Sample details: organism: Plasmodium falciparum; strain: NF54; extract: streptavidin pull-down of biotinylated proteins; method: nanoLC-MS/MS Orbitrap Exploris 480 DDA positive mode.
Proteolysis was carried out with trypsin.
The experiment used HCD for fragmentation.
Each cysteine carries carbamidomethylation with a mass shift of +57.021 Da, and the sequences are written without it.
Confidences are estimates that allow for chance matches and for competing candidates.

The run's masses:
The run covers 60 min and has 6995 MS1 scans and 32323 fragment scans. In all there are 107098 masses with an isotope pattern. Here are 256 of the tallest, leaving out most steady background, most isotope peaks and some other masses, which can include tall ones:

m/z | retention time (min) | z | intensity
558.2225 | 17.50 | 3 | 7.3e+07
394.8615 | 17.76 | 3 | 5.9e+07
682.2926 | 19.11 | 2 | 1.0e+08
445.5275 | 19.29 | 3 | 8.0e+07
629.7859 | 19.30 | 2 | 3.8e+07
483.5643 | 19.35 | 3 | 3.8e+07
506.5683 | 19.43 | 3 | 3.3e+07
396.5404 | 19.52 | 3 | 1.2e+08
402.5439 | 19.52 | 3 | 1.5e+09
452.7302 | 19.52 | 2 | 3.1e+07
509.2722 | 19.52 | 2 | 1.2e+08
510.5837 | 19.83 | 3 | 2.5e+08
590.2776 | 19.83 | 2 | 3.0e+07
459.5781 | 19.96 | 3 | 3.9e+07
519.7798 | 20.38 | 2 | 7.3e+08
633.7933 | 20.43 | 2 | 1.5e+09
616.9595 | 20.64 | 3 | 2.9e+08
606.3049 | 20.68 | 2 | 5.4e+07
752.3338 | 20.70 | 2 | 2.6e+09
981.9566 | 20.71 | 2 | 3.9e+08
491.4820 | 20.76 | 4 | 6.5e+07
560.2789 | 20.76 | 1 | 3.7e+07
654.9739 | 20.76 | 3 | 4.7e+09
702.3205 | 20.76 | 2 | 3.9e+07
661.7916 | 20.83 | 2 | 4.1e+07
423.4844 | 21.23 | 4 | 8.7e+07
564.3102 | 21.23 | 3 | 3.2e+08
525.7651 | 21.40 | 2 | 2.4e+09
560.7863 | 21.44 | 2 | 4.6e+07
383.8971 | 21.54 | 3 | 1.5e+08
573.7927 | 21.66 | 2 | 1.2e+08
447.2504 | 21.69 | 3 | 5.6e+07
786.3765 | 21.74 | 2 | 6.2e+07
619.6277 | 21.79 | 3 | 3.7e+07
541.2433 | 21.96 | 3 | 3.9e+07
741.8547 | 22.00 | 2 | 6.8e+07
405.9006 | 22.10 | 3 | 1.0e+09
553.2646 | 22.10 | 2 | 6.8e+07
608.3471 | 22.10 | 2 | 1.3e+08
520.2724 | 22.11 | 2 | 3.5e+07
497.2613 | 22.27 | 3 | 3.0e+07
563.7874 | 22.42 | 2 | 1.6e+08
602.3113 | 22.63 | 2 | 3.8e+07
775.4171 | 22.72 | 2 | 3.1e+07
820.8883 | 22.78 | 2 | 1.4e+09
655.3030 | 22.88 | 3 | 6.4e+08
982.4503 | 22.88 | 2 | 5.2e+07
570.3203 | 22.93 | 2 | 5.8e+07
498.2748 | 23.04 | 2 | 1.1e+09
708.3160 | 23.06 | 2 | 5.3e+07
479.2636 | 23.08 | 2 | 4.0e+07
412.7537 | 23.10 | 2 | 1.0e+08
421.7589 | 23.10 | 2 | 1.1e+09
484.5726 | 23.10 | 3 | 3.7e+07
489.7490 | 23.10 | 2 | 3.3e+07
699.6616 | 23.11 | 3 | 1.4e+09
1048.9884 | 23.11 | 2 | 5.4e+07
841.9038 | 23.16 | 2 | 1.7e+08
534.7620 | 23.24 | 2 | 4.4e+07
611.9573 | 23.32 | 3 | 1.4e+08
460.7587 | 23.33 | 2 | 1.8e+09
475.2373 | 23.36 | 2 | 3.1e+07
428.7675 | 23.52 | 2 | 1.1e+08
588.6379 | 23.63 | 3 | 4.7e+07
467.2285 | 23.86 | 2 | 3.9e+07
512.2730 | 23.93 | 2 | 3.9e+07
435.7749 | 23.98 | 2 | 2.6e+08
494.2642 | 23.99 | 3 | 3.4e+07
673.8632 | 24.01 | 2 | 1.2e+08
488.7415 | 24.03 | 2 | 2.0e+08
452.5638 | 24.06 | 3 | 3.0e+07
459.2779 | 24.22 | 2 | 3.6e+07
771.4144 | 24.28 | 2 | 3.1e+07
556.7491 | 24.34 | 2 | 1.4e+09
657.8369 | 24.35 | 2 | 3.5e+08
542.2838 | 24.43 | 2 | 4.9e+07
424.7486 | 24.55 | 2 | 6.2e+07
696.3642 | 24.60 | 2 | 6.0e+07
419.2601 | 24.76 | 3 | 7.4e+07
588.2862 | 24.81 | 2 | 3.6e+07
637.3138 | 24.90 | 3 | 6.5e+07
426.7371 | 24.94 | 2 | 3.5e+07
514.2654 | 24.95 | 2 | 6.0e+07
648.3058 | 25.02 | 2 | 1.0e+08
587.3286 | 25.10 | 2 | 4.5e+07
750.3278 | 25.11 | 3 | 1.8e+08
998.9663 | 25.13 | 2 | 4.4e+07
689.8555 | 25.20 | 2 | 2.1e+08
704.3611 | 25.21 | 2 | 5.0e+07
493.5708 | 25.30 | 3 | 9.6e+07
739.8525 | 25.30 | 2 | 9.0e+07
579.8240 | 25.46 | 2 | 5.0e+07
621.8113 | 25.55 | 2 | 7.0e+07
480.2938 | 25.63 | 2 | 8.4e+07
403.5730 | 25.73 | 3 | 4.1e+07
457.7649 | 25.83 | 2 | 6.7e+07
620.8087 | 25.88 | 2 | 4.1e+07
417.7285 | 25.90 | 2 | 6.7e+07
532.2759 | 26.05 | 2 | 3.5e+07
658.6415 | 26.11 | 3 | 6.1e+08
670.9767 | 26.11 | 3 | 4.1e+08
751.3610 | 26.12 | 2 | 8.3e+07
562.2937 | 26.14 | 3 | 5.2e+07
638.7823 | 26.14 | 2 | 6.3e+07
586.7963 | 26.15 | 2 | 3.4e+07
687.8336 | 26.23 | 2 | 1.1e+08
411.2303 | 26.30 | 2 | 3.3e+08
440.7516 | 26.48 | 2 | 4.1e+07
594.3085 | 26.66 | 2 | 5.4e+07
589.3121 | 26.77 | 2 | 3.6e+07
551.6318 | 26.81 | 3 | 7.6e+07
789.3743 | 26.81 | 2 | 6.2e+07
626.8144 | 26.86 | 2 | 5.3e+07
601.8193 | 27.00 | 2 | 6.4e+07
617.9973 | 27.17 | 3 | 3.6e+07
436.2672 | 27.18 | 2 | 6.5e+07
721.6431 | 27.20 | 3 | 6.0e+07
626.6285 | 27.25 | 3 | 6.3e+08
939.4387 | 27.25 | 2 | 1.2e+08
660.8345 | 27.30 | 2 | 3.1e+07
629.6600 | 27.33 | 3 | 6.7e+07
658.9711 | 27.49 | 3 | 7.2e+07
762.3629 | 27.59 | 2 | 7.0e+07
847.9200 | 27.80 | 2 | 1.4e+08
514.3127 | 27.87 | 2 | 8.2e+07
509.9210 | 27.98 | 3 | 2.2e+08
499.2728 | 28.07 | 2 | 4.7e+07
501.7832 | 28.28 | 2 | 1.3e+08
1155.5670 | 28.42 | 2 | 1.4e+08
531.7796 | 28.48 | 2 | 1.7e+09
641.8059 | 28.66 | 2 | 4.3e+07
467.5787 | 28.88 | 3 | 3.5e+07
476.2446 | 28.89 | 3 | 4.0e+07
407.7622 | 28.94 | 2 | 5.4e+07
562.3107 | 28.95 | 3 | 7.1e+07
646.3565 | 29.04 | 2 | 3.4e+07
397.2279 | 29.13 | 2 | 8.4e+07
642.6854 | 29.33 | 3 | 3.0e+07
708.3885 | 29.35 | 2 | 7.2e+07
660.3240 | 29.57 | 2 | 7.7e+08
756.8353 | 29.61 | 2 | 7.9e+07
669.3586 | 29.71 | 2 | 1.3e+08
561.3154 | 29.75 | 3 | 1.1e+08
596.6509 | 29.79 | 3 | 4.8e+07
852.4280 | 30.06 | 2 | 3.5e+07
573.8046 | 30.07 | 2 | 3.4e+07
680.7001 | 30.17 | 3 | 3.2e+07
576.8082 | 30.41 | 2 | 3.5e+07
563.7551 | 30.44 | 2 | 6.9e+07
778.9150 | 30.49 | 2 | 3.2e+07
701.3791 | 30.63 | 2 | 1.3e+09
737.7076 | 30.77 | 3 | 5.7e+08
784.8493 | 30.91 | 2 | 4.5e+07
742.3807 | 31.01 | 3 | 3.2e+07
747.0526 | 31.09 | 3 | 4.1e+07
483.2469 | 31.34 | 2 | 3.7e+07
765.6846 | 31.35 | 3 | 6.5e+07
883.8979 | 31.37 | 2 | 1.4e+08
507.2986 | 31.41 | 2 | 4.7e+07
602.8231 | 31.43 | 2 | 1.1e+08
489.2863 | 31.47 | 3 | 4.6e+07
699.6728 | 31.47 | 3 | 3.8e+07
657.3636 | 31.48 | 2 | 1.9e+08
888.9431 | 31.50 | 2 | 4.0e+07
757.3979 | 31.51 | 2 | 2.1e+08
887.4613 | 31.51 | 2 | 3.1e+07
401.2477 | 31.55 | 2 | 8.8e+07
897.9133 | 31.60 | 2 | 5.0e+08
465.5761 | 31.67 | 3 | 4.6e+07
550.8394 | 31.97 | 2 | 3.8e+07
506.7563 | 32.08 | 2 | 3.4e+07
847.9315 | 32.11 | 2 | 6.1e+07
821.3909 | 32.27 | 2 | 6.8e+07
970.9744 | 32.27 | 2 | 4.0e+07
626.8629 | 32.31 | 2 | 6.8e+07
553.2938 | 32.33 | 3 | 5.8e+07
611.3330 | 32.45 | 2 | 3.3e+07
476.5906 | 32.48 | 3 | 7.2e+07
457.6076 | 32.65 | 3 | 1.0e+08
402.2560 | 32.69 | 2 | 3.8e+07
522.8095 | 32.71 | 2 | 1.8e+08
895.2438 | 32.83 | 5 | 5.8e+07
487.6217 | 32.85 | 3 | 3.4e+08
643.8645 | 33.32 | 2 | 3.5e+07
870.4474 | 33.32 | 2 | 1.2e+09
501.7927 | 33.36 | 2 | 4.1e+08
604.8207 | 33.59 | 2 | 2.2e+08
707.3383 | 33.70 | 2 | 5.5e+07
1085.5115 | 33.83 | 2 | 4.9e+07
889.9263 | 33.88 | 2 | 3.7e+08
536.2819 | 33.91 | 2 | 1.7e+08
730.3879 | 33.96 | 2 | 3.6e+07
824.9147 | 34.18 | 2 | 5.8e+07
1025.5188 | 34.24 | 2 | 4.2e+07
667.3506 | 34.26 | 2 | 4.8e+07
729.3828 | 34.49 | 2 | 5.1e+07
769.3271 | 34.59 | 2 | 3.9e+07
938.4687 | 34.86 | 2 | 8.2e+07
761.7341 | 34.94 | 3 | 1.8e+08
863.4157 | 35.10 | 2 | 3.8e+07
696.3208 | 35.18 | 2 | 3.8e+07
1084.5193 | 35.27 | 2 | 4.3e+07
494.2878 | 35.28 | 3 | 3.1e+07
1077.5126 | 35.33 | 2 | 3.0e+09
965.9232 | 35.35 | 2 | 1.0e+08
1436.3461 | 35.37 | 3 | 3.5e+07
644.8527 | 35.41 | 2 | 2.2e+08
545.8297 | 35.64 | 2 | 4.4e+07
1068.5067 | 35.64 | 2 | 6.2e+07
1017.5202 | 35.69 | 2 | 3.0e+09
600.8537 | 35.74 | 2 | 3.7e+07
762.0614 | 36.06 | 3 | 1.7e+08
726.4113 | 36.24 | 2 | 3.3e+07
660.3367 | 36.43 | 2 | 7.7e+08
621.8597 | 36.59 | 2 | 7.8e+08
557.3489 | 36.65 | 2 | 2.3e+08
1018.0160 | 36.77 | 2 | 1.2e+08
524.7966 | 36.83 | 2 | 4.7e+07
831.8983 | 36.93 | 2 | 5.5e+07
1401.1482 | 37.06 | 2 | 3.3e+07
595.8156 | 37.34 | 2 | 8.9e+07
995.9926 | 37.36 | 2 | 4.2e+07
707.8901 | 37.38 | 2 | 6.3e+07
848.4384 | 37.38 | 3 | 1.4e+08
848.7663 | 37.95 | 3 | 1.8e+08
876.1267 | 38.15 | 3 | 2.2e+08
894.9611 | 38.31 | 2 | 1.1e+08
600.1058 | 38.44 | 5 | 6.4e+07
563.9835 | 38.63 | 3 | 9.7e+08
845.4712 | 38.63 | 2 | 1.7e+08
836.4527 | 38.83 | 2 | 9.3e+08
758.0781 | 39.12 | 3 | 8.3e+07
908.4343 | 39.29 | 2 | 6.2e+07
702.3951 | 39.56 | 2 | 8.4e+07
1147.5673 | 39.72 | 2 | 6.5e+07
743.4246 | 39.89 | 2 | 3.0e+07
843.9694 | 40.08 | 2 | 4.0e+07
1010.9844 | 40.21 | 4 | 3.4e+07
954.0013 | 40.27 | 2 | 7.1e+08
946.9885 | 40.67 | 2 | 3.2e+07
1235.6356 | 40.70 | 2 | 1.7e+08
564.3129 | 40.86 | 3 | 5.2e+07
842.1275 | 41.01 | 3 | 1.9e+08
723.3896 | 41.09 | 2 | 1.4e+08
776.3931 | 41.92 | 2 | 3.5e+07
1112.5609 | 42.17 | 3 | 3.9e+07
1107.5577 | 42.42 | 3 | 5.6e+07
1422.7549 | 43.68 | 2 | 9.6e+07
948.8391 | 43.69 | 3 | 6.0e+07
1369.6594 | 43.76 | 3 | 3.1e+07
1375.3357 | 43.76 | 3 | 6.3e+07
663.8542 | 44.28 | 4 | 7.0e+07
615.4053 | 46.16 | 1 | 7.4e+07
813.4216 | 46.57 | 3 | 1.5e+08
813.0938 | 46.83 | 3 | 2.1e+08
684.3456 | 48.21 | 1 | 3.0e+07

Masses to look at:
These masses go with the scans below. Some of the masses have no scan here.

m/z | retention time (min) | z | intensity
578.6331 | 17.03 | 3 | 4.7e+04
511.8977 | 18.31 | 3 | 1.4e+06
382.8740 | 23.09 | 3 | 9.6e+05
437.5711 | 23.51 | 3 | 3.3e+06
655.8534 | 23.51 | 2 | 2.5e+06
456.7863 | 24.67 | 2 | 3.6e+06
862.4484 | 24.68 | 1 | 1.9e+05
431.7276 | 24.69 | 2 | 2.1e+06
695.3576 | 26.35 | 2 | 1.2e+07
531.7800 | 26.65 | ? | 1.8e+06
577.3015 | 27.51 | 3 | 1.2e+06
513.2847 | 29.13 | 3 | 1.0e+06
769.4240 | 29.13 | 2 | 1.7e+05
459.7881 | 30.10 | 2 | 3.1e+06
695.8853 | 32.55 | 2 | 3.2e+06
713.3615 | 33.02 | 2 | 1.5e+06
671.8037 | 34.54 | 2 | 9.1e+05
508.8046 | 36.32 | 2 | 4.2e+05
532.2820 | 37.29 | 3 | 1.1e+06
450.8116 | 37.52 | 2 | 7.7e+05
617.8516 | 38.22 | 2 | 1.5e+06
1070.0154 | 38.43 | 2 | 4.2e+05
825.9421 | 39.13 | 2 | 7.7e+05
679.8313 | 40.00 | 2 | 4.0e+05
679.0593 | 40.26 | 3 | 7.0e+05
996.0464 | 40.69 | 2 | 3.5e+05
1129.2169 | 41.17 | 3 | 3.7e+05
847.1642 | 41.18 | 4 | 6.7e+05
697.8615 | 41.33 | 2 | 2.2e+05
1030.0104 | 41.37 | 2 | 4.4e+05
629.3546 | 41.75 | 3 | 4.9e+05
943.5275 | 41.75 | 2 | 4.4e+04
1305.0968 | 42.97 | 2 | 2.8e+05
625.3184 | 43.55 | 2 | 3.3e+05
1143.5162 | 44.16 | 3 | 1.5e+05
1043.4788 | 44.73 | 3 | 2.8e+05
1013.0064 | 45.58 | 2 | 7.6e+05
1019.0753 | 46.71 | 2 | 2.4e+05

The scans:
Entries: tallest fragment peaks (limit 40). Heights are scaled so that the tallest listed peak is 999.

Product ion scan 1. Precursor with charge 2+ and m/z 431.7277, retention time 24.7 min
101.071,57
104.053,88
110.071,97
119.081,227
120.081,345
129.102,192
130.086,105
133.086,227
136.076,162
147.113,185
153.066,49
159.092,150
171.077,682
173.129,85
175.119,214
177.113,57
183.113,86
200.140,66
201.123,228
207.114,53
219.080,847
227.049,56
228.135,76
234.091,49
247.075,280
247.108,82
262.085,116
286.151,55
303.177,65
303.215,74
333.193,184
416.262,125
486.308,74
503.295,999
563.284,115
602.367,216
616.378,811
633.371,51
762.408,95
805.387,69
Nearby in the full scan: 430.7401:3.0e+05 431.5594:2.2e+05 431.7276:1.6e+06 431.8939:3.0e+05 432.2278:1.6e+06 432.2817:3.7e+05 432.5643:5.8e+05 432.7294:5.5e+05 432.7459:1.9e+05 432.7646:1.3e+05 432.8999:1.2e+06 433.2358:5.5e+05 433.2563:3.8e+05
First choice: DMLSLQR
Estimated probability: 0.99
Lower-ranked matches: none found
Matched peaks:
imm(Q) 101.07
imm(M) 104.05
int(LS-CO) 173.13
y1 175.12
int(LS-H2O) 183.11
int(LS) 201.12
a2 219.08
b2 247.08
y2-NH3 286.15
y2 303.18
y3 416.26
y4 503.30
y5 616.38

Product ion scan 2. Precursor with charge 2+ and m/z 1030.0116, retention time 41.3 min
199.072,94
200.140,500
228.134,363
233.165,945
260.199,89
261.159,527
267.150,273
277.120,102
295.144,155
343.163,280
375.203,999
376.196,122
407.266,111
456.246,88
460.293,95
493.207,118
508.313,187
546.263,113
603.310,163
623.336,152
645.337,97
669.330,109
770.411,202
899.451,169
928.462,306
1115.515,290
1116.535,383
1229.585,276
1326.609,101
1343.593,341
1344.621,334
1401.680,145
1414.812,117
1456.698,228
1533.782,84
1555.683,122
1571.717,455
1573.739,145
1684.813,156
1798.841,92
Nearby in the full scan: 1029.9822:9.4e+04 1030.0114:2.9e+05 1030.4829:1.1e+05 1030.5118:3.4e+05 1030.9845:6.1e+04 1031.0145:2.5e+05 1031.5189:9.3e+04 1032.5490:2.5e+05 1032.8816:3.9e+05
First choice: FINIDLNNSEEFDTFLK
Estimated probability: 0.99
Lower-ranked matches: none found
Matched peaks:
int(IN-CO) 200.14
int(IN) 228.13
a2 233.17
y2 260.20
b2 261.16
int(EF) 277.12
int(NID) 343.16
b3 375.20
y3 407.27
int(INID) 456.25
y4 508.31
b5 603.31
y5 623.34
y6 770.41
y7 899.45
y9 1115.52
y10 1229.59
y11-NH3 1326.61
y11 1343.59
y12 1456.70
y13 1571.72
y14 1684.81
y15 1798.84

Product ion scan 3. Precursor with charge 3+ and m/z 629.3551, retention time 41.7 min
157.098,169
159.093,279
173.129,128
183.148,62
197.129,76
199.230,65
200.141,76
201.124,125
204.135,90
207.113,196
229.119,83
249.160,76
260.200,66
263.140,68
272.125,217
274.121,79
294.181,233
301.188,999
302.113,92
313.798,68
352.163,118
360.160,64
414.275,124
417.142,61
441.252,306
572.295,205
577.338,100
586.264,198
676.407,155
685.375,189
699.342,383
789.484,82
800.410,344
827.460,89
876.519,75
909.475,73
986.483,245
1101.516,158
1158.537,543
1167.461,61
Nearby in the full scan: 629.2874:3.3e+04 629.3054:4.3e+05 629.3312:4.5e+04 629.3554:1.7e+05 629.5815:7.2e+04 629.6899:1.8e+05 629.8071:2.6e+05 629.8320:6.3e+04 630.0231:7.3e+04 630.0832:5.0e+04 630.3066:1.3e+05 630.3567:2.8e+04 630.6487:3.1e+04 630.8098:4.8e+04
First choice: SFDVHIPLTSLVYIPGK
Estimated probability: 0.99
Lower-ranked matches: none found
Matched peaks:
y2 204.14
a2 207.11
y3 301.19
int(DVH) 352.16
y4 414.28
y5 577.34
b5 586.26
y6 676.41
b6 699.34
y7 789.48
y8 876.52
b8 909.48
Likely interfering peptide: VGDWDLMFFK/2 at m/z 629.30, with b2 157.10, b3 272.13, y2 294.18, y3 441.25, y4 572.30, y5 685.38, y7 986.48, y8 1101.52, y9 1158.54

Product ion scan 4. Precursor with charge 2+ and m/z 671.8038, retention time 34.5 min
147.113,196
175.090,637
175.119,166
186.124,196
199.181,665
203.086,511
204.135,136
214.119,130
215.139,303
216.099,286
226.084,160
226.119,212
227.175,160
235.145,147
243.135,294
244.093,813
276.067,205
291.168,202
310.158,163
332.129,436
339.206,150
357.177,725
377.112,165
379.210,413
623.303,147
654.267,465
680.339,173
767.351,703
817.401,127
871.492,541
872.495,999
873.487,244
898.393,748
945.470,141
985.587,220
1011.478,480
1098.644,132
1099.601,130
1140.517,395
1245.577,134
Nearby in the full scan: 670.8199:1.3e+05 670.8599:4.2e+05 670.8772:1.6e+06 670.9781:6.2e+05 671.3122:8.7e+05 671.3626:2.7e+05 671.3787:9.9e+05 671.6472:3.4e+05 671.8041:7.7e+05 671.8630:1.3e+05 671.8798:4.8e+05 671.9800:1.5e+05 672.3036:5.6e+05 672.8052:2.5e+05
First choice: AMELMLCDGFR
Estimated probability: 0.99
Lower-ranked matches: none found
Matched peaks:
a2 175.09
y1 175.12
b2 203.09
b3 332.13
y3 379.21
y5 654.27
y6 767.35
y7 898.39
y8 1011.48
y9 1140.52
Likely interfering peptide: IICDTYGGWGAHGGGAFSGK/3 at m/z 670.98, with y1 147.11, y2 204.14, b2 227.18, y3 291.17, y8 680.34, y9 817.40, y14 1245.58

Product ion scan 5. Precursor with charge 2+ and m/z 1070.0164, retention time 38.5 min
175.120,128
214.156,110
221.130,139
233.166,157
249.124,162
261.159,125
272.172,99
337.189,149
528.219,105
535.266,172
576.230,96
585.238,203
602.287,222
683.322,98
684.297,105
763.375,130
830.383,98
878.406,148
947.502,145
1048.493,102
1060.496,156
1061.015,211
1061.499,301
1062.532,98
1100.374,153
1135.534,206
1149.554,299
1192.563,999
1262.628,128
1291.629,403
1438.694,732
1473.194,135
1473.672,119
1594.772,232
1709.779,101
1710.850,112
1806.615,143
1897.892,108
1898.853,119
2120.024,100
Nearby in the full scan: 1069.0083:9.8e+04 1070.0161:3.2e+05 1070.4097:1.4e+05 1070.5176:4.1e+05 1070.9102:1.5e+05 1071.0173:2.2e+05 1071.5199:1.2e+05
First choice: not identified

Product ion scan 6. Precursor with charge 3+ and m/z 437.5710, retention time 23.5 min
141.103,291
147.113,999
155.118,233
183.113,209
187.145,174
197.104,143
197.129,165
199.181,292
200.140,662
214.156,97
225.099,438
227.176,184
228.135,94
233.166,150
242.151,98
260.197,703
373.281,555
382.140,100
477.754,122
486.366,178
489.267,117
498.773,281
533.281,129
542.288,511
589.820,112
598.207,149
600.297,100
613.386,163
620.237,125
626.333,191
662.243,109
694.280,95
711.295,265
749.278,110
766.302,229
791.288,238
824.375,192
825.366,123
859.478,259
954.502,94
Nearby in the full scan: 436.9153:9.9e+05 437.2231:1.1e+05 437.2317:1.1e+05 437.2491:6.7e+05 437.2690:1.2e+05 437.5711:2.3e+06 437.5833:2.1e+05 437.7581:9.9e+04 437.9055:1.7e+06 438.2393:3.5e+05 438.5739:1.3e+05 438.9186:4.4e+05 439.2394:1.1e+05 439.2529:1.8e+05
First choice: NISHEDEIILK
Estimated probability: 0.99
Lower-ranked matches: none found
Matched peaks:
y1 147.11
y3++ 187.15
int(SH-CO) 197.10
int(II-CO) 199.18
a2 200.14
int(SH) 225.10
int(II) 227.18
b2 228.14
y2 260.20
y3 373.28
y4 486.37
y8++ 498.77
y9-H2O++ 533.28
y9++ 542.29
y10-H2O++ 589.82
y7 859.48

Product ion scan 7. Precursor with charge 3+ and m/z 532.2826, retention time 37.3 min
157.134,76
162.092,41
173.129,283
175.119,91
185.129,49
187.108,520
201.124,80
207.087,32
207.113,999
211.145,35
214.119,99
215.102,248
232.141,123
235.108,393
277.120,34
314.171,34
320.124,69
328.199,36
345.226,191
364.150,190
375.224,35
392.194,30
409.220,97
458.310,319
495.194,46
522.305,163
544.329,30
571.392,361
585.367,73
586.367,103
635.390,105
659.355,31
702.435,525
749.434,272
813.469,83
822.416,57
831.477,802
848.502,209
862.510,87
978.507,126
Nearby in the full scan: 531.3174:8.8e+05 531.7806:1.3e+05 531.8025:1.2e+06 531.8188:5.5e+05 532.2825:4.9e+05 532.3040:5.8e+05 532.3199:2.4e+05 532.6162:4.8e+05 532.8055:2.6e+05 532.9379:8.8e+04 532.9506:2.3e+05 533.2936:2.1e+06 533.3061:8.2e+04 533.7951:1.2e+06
First choice: IADFGLGVYDHFLK
Estimated probability: 0.90
Lower-ranked matches: none found
Matched peaks:
a2 157.13
b2 185.13
y4 544.33
y5 659.36
y6 822.42
y8 978.51
Likely interfering peptide: DVVNLLSFR/2 at m/z 531.80, with y1 175.12, b2 215.10, b3 314.17, y3 409.22, y4 522.31, y5 635.39, y6 749.43, y7 848.50

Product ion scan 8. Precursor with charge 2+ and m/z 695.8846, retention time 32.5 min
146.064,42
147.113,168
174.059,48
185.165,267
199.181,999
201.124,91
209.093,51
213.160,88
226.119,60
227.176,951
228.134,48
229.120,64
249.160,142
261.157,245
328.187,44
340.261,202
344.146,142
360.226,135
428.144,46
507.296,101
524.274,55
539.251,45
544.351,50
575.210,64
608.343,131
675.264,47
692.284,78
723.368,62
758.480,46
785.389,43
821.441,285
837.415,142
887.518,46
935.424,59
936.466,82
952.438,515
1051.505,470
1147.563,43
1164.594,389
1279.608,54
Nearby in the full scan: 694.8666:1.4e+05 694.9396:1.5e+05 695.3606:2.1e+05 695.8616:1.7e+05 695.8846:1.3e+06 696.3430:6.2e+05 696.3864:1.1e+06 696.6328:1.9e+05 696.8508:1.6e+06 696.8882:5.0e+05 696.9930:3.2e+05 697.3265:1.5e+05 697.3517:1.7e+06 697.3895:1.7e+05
First choice: LLLVDNDTFVNK
Estimated probability: 0.99
Lower-ranked matches: none found
Matched peaks:
y1 147.11
int(LV-CO) 185.17
a2 199.18
int(LV) 213.16
b2 227.18
y2 261.16
int(LVD) 328.19
b3 340.26
y3 360.23
y4 507.30
y5 608.34
y6 723.37
y7 837.42
y8 952.44
y9 1051.51
y10-NH3 1147.56
y10 1164.59
Likely interfering peptide: IDDLDPSIFETK/2 at m/z 696.85, with b2 229.12, b3 344.15, y4 524.27, y7 821.44, y8 936.47, y11 1279.61

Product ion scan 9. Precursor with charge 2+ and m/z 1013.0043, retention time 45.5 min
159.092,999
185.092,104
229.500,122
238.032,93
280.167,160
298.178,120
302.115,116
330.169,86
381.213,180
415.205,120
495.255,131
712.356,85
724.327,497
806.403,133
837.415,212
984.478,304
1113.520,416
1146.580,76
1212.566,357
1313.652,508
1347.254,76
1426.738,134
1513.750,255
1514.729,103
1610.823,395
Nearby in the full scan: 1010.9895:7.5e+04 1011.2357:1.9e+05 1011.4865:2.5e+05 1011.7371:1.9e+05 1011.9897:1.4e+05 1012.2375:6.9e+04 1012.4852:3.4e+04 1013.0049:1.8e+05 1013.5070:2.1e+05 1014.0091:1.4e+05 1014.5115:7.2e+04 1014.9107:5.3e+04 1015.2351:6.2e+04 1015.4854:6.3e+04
First choice: LDWPSLTVEFLGGDNSFK
Estimated probability: 0.99
Lower-ranked matches: none found
Matched peaks:
imm(W) 159.09
int(PS) 185.09
int(PSL-H2O) 280.17
int(PSL) 298.18
int(DW) 302.12
int(TVE) 330.17
y3 381.21
b3 415.21
y4 495.26
b6 712.36
y7 724.33
y8 837.42
y9 984.48
y10 1113.52
y11 1212.57
y12 1313.65
y13 1426.74
y14 1513.75
y15 1610.82

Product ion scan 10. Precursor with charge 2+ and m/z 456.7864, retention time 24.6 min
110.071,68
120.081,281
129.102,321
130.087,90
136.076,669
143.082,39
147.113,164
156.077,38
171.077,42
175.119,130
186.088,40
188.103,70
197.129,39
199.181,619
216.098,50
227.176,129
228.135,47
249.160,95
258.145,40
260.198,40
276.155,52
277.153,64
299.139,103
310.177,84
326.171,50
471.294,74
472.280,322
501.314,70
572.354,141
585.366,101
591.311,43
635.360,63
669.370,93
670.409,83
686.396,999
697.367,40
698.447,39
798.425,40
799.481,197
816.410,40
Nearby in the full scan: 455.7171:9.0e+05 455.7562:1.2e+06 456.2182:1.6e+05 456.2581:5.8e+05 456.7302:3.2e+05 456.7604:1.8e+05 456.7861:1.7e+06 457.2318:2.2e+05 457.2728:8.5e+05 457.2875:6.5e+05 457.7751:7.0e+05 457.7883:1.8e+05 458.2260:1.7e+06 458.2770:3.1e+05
First choice: IINANVLR
Estimated probability: 0.98
Lower-ranked matches: none found
Matched peaks:
y1 175.12
int(NA) 186.09
a2 199.18
b2 227.18
int(IN) 228.14
y4 501.31
y5 572.35
y6-NH3 669.37
y6 686.40
y7 799.48

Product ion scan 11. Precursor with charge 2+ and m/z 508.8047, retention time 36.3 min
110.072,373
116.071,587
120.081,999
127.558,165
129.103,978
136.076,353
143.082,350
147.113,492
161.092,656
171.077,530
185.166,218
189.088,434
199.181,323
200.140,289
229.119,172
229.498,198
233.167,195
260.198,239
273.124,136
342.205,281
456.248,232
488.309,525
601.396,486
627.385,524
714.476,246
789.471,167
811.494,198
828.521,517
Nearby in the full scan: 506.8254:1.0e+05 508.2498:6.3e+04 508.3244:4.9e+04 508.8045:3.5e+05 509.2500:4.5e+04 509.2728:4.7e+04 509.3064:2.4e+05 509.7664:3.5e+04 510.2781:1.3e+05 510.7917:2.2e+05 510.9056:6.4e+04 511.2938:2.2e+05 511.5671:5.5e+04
First choice: STNLIDLLK
Estimated probability: 0.99
Lower-ranked matches: none found
Matched peaks:
y1-H2O 129.10
y1 147.11
a2 161.09
b2-H2O 171.08
b2 189.09
y2 260.20
int(LID) 342.21
int(NLID) 456.25
y4 488.31
y5 601.40
y6 714.48
y7-NH3 811.49
y7 828.52

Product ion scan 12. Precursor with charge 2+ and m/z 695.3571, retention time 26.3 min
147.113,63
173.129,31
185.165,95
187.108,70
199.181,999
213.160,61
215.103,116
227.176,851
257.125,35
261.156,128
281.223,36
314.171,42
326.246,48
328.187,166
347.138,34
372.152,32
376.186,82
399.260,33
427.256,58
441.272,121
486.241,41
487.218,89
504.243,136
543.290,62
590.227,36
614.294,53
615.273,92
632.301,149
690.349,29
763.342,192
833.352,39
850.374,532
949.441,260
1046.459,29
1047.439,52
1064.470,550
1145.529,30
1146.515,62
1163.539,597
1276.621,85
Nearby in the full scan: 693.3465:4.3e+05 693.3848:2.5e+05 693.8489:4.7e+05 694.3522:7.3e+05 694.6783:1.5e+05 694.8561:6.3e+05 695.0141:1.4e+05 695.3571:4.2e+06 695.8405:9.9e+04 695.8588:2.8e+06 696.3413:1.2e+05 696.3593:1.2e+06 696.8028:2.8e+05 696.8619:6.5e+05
First choice: ILVDVSMQQDNK
Estimated probability: 0.99
Lower-ranked matches: none found
Matched peaks:
y1 147.11
int(LV-CO) 185.17
int(VS) 187.11
a2 199.18
int(LV) 213.16
int(VD) 215.10
b2 227.18
int(QQ) 257.13
y2 261.16
int(VDV) 314.17
b3 326.25
int(LVD) 328.19
int(SMQ) 347.14
int(QQD) 372.15
y3 376.19
int(LVDV) 427.26
b4 441.27
y4-NH3 487.22
y4 504.24
y5-H2O 614.29
y5-NH3 615.27
y5 632.30
y6 763.34
y7-NH3 833.35
y7 850.37
y8 949.44
y9-H2O 1046.46
y9-NH3 1047.44
y9 1064.47
y10-H2O 1145.53
y10-NH3 1146.52
y10 1163.54
y11 1276.62

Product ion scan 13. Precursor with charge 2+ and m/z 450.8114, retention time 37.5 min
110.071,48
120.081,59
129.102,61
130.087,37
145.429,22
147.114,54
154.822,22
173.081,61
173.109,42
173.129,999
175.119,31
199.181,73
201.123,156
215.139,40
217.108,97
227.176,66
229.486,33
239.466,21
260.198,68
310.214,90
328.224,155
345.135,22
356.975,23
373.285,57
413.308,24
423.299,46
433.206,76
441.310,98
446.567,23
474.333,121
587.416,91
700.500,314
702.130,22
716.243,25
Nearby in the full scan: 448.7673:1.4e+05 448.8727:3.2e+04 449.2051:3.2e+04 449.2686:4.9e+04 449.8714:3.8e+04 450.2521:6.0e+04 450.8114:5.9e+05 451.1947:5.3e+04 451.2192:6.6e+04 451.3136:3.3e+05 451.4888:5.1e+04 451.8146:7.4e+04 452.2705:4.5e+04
First choice: SILITLLK
Estimated probability: 0.99
Lower-ranked matches: none found
Matched peaks:
y1-H2O 129.10
y1-NH3 130.09
y1 147.11
a2 173.13
int(IL-CO) 199.18
b2 201.12
int(IT) 215.14
int(IL) 227.18
y2 260.20
int(LIT-H2O) 310.21
int(LIT) 328.22
y3 373.29
int(ILIT) 441.31
y4 474.33
y5 587.42
y6 700.50

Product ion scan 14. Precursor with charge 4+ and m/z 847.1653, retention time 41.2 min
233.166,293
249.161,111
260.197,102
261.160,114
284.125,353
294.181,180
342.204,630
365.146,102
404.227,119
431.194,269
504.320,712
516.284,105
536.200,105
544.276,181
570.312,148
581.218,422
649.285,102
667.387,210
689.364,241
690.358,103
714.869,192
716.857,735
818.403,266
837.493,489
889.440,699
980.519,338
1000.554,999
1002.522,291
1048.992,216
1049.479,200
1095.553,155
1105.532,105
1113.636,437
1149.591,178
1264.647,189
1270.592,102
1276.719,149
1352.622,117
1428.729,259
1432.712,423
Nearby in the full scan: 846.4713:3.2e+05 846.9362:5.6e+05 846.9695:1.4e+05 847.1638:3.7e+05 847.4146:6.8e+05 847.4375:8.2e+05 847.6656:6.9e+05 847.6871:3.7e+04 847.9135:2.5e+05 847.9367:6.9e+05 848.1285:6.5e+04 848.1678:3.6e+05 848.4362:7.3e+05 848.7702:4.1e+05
First choice: DIILDIYNDTLDENYFPHVDPTHQQEIK
Estimated probability: 0.90
Lower-ranked matches: none found
Matched peaks:
y2 260.20
b3 342.20
b5 570.31
y12++ 714.87
y8 980.52
y17++ 1048.99
y9 1095.55
y18++ 1105.53
y21++ 1270.59
y12 1428.73
Likely interfering peptide: IFPADFIAEGLDQTR/2 at m/z 846.94, with b2 261.16, y3 404.23, b5 544.28, y6 689.36, y7 818.40, y8 889.44, y9 1002.52, y10 1149.59, y13 1432.71

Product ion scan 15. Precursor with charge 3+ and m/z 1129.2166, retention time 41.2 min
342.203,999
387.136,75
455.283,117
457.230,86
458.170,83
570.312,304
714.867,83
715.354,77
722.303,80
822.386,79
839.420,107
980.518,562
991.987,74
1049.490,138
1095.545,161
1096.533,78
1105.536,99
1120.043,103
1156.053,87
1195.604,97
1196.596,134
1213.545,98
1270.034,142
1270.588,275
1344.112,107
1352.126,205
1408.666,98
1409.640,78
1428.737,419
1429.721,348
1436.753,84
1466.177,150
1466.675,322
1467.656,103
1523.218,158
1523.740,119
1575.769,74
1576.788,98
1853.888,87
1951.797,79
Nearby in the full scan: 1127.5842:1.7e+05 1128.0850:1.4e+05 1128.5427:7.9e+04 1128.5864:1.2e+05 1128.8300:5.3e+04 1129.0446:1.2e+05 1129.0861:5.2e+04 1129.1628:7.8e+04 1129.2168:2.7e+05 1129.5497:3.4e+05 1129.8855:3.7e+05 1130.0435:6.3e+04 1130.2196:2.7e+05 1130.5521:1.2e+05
Same neutral mass as scan 14, in a different charge state and at about the same time. Shared peaks include scan 14's b3, b5, y8, y9, y12, y12++, y18++ and y21++.
First choice: DIILDIYNDTLDENYFPHVDPTHQQEIK
Estimated probability: 0.90
Lower-ranked matches: none found
Matched peaks:
b3 342.20
b4 455.28
b5 570.31
y12++ 714.87
y8 980.52
y9 1095.55
y18++ 1105.54
y19++ 1156.05
y21++ 1270.59
y22++ 1352.13
y23++ 1408.67
y12 1428.74
y24++ 1466.18
y24++ isotope 1466.68

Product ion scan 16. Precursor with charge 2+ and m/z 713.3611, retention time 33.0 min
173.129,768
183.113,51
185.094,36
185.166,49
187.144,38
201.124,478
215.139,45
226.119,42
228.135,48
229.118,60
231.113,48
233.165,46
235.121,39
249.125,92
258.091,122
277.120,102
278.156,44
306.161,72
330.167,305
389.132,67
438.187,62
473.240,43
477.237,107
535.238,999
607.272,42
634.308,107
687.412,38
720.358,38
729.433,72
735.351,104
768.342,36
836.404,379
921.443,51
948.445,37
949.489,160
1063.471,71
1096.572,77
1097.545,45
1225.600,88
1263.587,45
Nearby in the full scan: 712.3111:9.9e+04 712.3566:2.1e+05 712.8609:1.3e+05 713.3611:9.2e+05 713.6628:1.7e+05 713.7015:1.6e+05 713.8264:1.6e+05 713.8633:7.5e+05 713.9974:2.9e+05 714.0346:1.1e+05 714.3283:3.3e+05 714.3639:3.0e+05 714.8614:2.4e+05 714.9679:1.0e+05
First choice: TVEFITTVPCMK
Estimated probability: 0.99
Lower-ranked matches: none found
Matched peaks:
a2 173.13
b2-H2O 183.11
int(IT-CO) 187.14
b2 201.12
int(IT) 215.14
int(VE) 229.12
int(EF-CO) 249.13
int(PC) 258.09
int(EF) 277.12
y2 278.16
b3 330.17
int(PCM) 389.13
y3 438.19
b4 477.24
y4 535.24
y5 634.31
y6 735.35
y7 836.40
y8 949.49
y10 1225.60

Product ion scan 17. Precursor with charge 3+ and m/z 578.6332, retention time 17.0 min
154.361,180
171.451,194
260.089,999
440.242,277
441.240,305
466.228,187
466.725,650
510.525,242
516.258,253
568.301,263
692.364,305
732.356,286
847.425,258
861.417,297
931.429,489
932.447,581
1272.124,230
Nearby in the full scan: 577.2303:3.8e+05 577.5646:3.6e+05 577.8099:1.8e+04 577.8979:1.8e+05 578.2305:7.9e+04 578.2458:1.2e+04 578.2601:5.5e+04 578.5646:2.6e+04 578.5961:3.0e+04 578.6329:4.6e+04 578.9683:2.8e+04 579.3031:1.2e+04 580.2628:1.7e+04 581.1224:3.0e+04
First choice: no peptide assigned

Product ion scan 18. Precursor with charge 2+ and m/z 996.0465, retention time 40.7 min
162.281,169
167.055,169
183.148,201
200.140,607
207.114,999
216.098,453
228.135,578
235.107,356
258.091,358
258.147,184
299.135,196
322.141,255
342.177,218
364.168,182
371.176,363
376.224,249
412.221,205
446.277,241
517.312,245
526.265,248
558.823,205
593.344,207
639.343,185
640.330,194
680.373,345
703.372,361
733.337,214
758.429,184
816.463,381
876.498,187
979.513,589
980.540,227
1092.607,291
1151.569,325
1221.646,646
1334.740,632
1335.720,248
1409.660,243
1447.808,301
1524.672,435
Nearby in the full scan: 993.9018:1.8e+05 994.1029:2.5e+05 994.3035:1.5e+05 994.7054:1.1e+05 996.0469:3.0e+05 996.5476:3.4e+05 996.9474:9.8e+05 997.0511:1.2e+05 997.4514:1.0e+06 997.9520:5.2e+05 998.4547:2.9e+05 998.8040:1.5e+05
First choice: NINTTLIELYINNVQTK
Estimated probability: 0.99
Lower-ranked matches: none found
Matched peaks:
a2 200.14
int(NT) 216.10
b2 228.14
b3 342.18
y3 376.22
b5-H2O 526.27
b6-H2O 639.34
b6-NH3 640.33
y6 703.37
y7 816.46
y8 979.51
y9 1092.61
y10 1221.65
y11 1334.74
y12 1447.81
Likely interfering peptide: SFSFDEENEDIYAWLK/2 at m/z 996.95, with b2 235.11, b3 322.14, y3 446.28, y4 517.31, y5 680.37, y9 1151.57, y11 1409.66

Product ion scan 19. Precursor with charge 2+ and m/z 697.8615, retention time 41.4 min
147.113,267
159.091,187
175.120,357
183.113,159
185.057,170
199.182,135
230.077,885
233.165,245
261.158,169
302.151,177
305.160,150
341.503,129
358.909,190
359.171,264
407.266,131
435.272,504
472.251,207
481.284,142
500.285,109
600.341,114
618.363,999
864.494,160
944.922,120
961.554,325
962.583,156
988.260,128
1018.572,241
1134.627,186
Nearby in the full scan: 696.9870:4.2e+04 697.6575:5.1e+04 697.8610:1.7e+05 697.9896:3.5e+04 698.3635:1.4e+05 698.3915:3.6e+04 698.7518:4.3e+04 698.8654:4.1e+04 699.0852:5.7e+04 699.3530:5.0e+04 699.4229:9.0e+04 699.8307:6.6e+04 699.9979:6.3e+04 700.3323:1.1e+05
First choice: not identified

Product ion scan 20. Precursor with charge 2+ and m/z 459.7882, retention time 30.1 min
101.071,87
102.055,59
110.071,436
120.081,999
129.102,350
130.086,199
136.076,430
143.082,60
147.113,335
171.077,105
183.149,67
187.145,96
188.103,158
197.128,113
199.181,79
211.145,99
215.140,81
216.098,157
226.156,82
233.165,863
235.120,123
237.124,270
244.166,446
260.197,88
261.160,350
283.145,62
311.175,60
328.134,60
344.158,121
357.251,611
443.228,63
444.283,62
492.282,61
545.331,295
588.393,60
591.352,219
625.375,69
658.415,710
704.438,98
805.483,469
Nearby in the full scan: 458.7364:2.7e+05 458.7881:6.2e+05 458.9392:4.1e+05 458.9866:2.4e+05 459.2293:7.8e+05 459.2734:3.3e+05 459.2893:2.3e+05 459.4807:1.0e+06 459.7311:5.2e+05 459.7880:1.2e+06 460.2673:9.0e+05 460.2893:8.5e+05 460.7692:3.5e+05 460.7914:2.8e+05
First choice: IFISTPLK
Estimated probability: 0.99
Lower-ranked matches: none found
Matched peaks:
imm(F) 120.08
y1-H2O 129.10
y1-NH3 130.09
y1 147.11
int(PL-CO) 183.15
int(PL) 211.15
a2 233.17
y2 260.20
b2 261.16
y3 357.25
y5 545.33
y6 658.42
y7 805.48

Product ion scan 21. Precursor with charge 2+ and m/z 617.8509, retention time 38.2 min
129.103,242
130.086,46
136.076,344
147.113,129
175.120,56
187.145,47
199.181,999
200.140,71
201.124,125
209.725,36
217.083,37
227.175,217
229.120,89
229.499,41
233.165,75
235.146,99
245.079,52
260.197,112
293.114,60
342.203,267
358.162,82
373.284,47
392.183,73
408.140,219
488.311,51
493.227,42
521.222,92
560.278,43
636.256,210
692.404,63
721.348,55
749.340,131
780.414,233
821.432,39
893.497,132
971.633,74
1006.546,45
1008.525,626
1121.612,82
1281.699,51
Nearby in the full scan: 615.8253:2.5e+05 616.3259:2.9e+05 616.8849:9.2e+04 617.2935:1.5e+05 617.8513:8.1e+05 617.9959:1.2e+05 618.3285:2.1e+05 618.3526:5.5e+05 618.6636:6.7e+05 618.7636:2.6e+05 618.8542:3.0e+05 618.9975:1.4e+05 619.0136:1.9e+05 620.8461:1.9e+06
First choice: LIDIYEDILK
Estimated probability: 0.99
Lower-ranked matches: none found
Matched peaks:
y1-H2O 129.10
y1-NH3 130.09
imm(Y) 136.08
y1 147.11
a2 199.18
int(ID-CO) 201.12
int(ED-CO) 217.08
b2 227.18
int(ID) 229.12
int(ED) 245.08
y2 260.20
int(YE) 293.11
b3 342.20
int(EDI) 358.16
y3 373.28
int(DIY) 392.18
int(YED) 408.14
y4 488.31
int(DIYE) 521.22
y6 780.41
y7 893.50
y8 1008.53
y9 1121.61

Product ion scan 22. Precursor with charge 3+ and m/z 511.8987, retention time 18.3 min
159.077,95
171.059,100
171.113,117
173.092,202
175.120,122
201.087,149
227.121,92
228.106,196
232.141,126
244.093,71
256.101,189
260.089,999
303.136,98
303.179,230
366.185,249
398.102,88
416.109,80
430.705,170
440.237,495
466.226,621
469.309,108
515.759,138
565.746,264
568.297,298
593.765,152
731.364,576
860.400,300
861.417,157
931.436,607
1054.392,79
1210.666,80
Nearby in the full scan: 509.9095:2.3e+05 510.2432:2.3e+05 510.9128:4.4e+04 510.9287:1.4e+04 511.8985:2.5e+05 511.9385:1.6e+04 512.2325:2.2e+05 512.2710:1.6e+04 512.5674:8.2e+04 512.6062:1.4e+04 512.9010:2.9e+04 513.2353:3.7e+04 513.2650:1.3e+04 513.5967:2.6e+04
First choice: NNKSDDEIDNVDR
Estimated probability: 0.40
Lower-ranked matches: none found
Matched peaks:
y1 175.12
y6++ 366.19
y7++ 430.71
y6 731.36
y7 860.40

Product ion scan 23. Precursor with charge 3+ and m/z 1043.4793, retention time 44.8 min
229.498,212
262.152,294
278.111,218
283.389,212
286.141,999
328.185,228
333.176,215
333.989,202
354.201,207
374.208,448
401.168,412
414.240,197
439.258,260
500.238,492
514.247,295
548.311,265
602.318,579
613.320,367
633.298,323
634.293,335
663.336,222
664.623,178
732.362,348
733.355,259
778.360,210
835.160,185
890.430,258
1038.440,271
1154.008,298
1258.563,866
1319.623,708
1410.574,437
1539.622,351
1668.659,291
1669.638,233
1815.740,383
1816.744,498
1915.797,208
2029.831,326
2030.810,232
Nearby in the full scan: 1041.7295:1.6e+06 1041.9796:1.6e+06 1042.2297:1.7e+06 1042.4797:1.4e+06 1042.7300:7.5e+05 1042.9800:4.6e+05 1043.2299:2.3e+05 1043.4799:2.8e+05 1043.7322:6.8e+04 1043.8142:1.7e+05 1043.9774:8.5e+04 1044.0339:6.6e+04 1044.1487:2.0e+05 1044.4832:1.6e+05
First choice: GDLVDIPLYLDVFEENEEMEDDSKGEK
Estimated probability: 0.98
Lower-ranked matches: none found
Matched peaks:
b3 286.14
int(DLV) 328.19
y3 333.18
int(PLY) 374.21
int(DIPL) 439.26
b5 500.24
y5 548.31
int(PLYLD) 602.32
b6 613.32
y6 663.34
y7 778.36
y9 1038.44
y21++ 1258.56
y12 1410.57
y13 1539.62
y14 1668.66
y15 1815.74
y15 isotope 1816.74
y17 2029.83

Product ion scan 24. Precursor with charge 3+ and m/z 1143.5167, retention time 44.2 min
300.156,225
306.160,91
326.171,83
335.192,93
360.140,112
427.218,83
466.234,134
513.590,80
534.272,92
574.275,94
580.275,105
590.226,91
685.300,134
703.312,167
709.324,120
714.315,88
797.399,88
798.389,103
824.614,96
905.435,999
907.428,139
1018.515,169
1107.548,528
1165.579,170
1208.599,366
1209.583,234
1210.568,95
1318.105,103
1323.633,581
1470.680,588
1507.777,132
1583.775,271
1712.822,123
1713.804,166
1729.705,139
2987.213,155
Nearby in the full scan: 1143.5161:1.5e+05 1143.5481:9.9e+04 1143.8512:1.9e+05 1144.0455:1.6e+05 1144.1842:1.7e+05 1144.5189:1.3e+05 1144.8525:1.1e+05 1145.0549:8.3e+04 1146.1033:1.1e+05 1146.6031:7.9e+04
First choice: GIEFGSGFN[Deamidated]GTYMFGSMHNDIFIPVENMSTK
Estimated probability: 0.70
Lower-ranked matches: GIEFGSGFNGTYMFGSMHN[Deamidated]DIFIPVENMSTK (0.15)
Matched peaks (best match):
b3 300.16
int(PVE) 326.17
y3 335.19
y4 466.23
y5 580.28
y6 709.32
y8 905.44
y9 1018.52
y10 1165.58

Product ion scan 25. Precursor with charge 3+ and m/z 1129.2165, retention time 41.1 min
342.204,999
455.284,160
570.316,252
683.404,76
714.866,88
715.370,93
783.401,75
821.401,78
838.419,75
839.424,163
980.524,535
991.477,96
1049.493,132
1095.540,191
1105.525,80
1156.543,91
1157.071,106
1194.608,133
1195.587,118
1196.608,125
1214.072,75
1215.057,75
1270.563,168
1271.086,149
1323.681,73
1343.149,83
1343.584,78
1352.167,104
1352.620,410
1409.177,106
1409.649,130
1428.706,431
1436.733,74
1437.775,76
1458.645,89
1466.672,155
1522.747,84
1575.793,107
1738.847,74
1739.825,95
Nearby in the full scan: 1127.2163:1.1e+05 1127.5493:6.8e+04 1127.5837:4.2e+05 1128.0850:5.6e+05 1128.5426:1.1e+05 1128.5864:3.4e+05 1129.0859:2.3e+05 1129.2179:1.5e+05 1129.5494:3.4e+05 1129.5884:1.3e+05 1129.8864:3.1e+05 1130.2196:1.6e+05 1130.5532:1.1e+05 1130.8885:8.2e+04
Same precursor as scan 15 and at about the same time. Recurring here: that scan's b4, b5, y8, y9, y12, y12++, y18++ and y21++.
First choice: DIILDIYNDTLDENYFPHVDPTHQQEIK
Estimated probability: 0.90
Lower-ranked matches: none found
Matched peaks:
b3 342.20
b4 455.28
b5 570.32
b6 683.40
y12++ 714.87
y12++ isotope 715.37
y8 980.52
y16++ 991.48
y9 1095.54
y18++ 1105.53
y10 1194.61
y21++ 1270.56
y22-NH3++ 1343.58
y12 1428.71
y25++ 1522.75
y13 1575.79
y14 1738.85

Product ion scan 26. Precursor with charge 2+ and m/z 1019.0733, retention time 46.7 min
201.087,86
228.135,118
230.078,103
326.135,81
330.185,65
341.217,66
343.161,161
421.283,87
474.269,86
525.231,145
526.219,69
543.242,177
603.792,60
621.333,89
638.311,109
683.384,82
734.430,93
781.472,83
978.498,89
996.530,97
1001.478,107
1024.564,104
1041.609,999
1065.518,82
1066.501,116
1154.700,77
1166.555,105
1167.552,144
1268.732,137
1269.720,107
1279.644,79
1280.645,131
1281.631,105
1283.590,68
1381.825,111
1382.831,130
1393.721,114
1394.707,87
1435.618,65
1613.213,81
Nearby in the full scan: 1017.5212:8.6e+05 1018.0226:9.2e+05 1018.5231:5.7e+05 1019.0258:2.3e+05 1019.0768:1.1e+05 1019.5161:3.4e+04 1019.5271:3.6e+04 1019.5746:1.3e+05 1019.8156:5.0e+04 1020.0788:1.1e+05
First choice: EAINDIINLPPILFNVNK
Estimated probability: 0.99
Lower-ranked matches: none found
Matched peaks:
b2 201.09
int(IN) 228.14
int(ND) 230.08
int(IIN) 341.22
int(IND) 343.16
int(LPPI) 421.28
y4 474.27
b5-H2O 525.23
b5-NH3 526.22
b5 543.24
y5 621.33
b6-H2O 638.31
y6 734.43
b9 996.53
y9-NH3 1024.56
y9 1041.61
y10 1154.70
y11 1268.73
y12 1381.83
y12 isotope 1382.83

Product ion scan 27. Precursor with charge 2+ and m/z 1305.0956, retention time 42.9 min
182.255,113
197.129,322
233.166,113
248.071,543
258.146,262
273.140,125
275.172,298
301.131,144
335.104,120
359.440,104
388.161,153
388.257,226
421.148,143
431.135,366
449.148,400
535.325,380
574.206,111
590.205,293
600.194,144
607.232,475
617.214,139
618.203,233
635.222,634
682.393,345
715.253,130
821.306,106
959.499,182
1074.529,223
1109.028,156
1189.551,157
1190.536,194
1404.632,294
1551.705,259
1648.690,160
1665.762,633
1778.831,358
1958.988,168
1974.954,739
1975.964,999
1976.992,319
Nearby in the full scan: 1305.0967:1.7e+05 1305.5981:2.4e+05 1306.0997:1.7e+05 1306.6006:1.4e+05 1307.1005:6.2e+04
First choice: SCSNWPVINFTNDDNYFFLQK
Estimated probability: 0.99
Lower-ranked matches: none found
Matched peaks:
int(PV) 197.13
b2 248.07
y2-NH3 258.15
y2 275.17
int(NW) 301.13
b3 335.10
int(SNW) 388.16
y3 388.26
a4 421.15
b4-H2O 431.14
b4 449.15
y4 535.33
a5 607.23
b5-H2O 617.21
b5-NH3 618.20
b5 635.22
y5 682.39
b6-NH3 715.25
y7 959.50
y8 1074.53
y9 1189.55
y11 1404.63
y12 1551.71
y13 1665.76
y14 1778.83
y16 1974.95
y16 isotope 1975.96

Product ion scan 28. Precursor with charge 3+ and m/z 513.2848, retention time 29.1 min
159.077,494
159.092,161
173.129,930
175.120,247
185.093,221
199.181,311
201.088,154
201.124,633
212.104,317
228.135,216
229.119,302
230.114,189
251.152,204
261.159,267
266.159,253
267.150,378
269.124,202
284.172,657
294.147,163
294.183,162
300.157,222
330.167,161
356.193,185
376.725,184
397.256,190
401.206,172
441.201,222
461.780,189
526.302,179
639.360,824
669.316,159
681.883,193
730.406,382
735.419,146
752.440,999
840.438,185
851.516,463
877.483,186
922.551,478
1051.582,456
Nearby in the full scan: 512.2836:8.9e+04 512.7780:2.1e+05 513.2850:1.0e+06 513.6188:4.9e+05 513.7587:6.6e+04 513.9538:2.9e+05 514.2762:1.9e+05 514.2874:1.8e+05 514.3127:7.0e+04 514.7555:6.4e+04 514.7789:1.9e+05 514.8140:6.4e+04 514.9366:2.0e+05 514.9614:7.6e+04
First choice: GTQTVEAVLNQIHK
Estimated probability: 0.99
Lower-ranked matches: none found
Matched peaks:
b2 159.08
int(TV-CO) 173.13
int(EA) 201.09
int(TV) 201.12
int(TQ-H2O) 212.10
int(LN) 228.14
int(VE) 229.12
int(TQ) 230.11
int(IH) 251.15
y2-H2O 266.16
y2-NH3 267.15
b3-H2O 269.12
y2 284.17
int(VEA) 300.16
int(TVE) 330.17
int(LNQ) 356.19
y6++ 376.73
y3 397.26
int(TVEA) 401.21
y8++ 461.78
y9++ 526.30
y5 639.36
b7-H2O 669.32
y12-NH3++ 681.88
y6-NH3 735.42
y6 752.44
y7 851.52
y8 922.55
y9 1051.58

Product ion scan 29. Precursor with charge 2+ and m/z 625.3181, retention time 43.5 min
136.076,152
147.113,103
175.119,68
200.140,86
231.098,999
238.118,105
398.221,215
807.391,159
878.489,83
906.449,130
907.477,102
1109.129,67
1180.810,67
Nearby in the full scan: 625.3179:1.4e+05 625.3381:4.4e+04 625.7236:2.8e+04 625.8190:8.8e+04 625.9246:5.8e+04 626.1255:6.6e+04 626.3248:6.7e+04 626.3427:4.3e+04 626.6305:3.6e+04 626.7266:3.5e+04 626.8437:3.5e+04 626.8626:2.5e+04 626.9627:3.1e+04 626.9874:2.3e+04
First choice: IFHFFDVLPD
Estimated probability: 0.90
Lower-ranked matches: none found
Matched peaks:
y2 231.10
b3 398.22
b6 807.39
b7 906.45

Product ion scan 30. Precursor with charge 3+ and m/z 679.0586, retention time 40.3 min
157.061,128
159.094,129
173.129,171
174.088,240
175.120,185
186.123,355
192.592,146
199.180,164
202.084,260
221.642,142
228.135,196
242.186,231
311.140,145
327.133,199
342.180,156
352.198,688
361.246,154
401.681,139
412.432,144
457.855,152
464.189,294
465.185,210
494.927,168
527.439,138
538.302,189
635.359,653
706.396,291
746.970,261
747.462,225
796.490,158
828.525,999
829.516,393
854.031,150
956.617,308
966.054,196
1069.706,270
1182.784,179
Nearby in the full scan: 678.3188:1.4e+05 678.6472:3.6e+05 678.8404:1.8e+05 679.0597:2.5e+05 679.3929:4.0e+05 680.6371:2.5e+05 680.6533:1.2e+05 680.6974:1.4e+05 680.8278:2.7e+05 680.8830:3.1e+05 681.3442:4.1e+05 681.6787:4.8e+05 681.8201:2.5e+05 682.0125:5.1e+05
First choice: NSQNVFYILKPIGSITLK
Estimated probability: 0.90
Lower-ranked matches: none found
Matched peaks:
a2 174.09
b2 202.08
y2-H2O 242.19
int(QNV) 342.18
y3 361.25
y13++ 746.97
y14++ 796.49
y8 828.53
y9 956.62
y10 1069.71
y11 1182.78

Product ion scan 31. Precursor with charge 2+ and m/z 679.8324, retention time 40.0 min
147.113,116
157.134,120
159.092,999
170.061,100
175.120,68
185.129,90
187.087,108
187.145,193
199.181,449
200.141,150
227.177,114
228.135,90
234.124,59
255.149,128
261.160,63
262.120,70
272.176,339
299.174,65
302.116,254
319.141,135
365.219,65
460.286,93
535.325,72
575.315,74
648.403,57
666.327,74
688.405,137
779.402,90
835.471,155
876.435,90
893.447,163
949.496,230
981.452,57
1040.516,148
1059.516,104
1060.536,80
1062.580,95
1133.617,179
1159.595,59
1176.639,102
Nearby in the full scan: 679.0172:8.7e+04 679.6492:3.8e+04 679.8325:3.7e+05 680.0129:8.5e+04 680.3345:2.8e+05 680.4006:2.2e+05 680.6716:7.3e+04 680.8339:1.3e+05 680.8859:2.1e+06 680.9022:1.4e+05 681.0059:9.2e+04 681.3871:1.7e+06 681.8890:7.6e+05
First choice: KNFEFINFWN
Estimated probability: 0.90
Lower-ranked matches: none found
Matched peaks:
imm(W) 159.09
y2-NH3 302.12
y2 319.14
b5 666.33
b6 779.40
b7-NH3 876.44
b7 893.45
b8 1040.52
Likely interfering peptide: IIEENIIAVFAK/2 at m/z 680.40, with y1 147.11, y3 365.22, y5 535.33, y6 648.40, y10 1133.62

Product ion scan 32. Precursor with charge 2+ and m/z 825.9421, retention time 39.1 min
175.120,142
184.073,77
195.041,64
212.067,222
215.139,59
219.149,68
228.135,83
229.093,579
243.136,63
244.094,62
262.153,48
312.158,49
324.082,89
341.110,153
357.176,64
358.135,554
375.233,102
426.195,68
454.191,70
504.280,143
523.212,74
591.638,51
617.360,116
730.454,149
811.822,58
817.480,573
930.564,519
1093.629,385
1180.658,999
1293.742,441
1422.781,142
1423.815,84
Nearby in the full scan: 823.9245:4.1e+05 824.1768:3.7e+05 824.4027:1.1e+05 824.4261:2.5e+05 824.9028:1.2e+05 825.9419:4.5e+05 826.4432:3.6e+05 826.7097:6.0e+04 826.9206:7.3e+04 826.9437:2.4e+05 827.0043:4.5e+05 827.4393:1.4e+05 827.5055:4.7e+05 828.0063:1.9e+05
First choice: NNELSYISLIEISR
Estimated probability: 0.99
Lower-ranked matches: none found
Matched peaks:
y1 175.12
b2-NH3 212.07
int(EL-CO) 215.14
b2 229.09
int(EL) 243.14
int(NE) 244.09
y2 262.15
b3-NH3 341.11
int(NEL) 357.18
b3 358.14
y3 375.23
b4-NH3 454.19
y4 504.28
y5 617.36
y6 730.45
y7 817.48
y8 930.56
y9 1093.63
y10 1180.66
y11 1293.74
y12 1422.78

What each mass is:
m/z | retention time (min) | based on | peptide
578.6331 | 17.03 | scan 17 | no label
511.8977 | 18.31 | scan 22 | NNKSDDEIDNVDR (only a guess)
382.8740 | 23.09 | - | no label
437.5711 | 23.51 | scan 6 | NISHEDEIILK
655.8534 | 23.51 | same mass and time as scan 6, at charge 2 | NISHEDEIILK
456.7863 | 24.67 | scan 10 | IINANVLR
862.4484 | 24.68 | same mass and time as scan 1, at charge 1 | DMLSLQR
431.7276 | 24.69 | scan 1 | DMLSLQR
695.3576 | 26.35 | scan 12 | ILVDVSMQQDNK
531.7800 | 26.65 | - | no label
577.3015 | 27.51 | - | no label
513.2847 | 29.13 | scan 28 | GTQTVEAVLNQIHK
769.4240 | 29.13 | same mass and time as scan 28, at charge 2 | GTQTVEAVLNQIHK
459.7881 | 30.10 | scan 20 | IFISTPLK
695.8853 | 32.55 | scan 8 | LLLVDNDTFVNK
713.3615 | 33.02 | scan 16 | TVEFITTVPCMK
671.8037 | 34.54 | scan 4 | AMELMLCDGFR
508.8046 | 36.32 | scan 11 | STNLIDLLK
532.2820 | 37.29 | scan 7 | IADFGLGVYDHFLK
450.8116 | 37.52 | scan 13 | SILITLLK
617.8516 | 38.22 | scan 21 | LIDIYEDILK
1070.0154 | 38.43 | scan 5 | no label
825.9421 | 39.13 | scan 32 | NNELSYISLIEISR
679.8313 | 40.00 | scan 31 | KNFEFINFWN
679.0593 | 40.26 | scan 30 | NSQNVFYILKPIGSITLK
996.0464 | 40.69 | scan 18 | NINTTLIELYINNVQTK
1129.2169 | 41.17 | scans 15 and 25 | DIILDIYNDTLDENYFPHVDPTHQQEIK
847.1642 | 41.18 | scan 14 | DIILDIYNDTLDENYFPHVDPTHQQEIK
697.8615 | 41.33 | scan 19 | no label
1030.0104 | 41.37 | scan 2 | FINIDLNNSEEFDTFLK
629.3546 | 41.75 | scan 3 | SFDVHIPLTSLVYIPGK
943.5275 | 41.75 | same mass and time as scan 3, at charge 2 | SFDVHIPLTSLVYIPGK
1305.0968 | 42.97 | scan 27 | SCSNWPVINFTNDDNYFFLQK
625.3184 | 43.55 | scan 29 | IFHFFDVLPD
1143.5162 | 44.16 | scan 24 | GIEFGSGFN[Deamidated]GTYMFGSMHNDIFIPVENMSTK (uncertain)
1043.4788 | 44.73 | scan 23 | GDLVDIPLYLDVFEENEEMEDDSKGEK
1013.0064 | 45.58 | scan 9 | LDWPSLTVEFLGGDNSFK
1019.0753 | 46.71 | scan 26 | EAINDIINLPPILFNVNK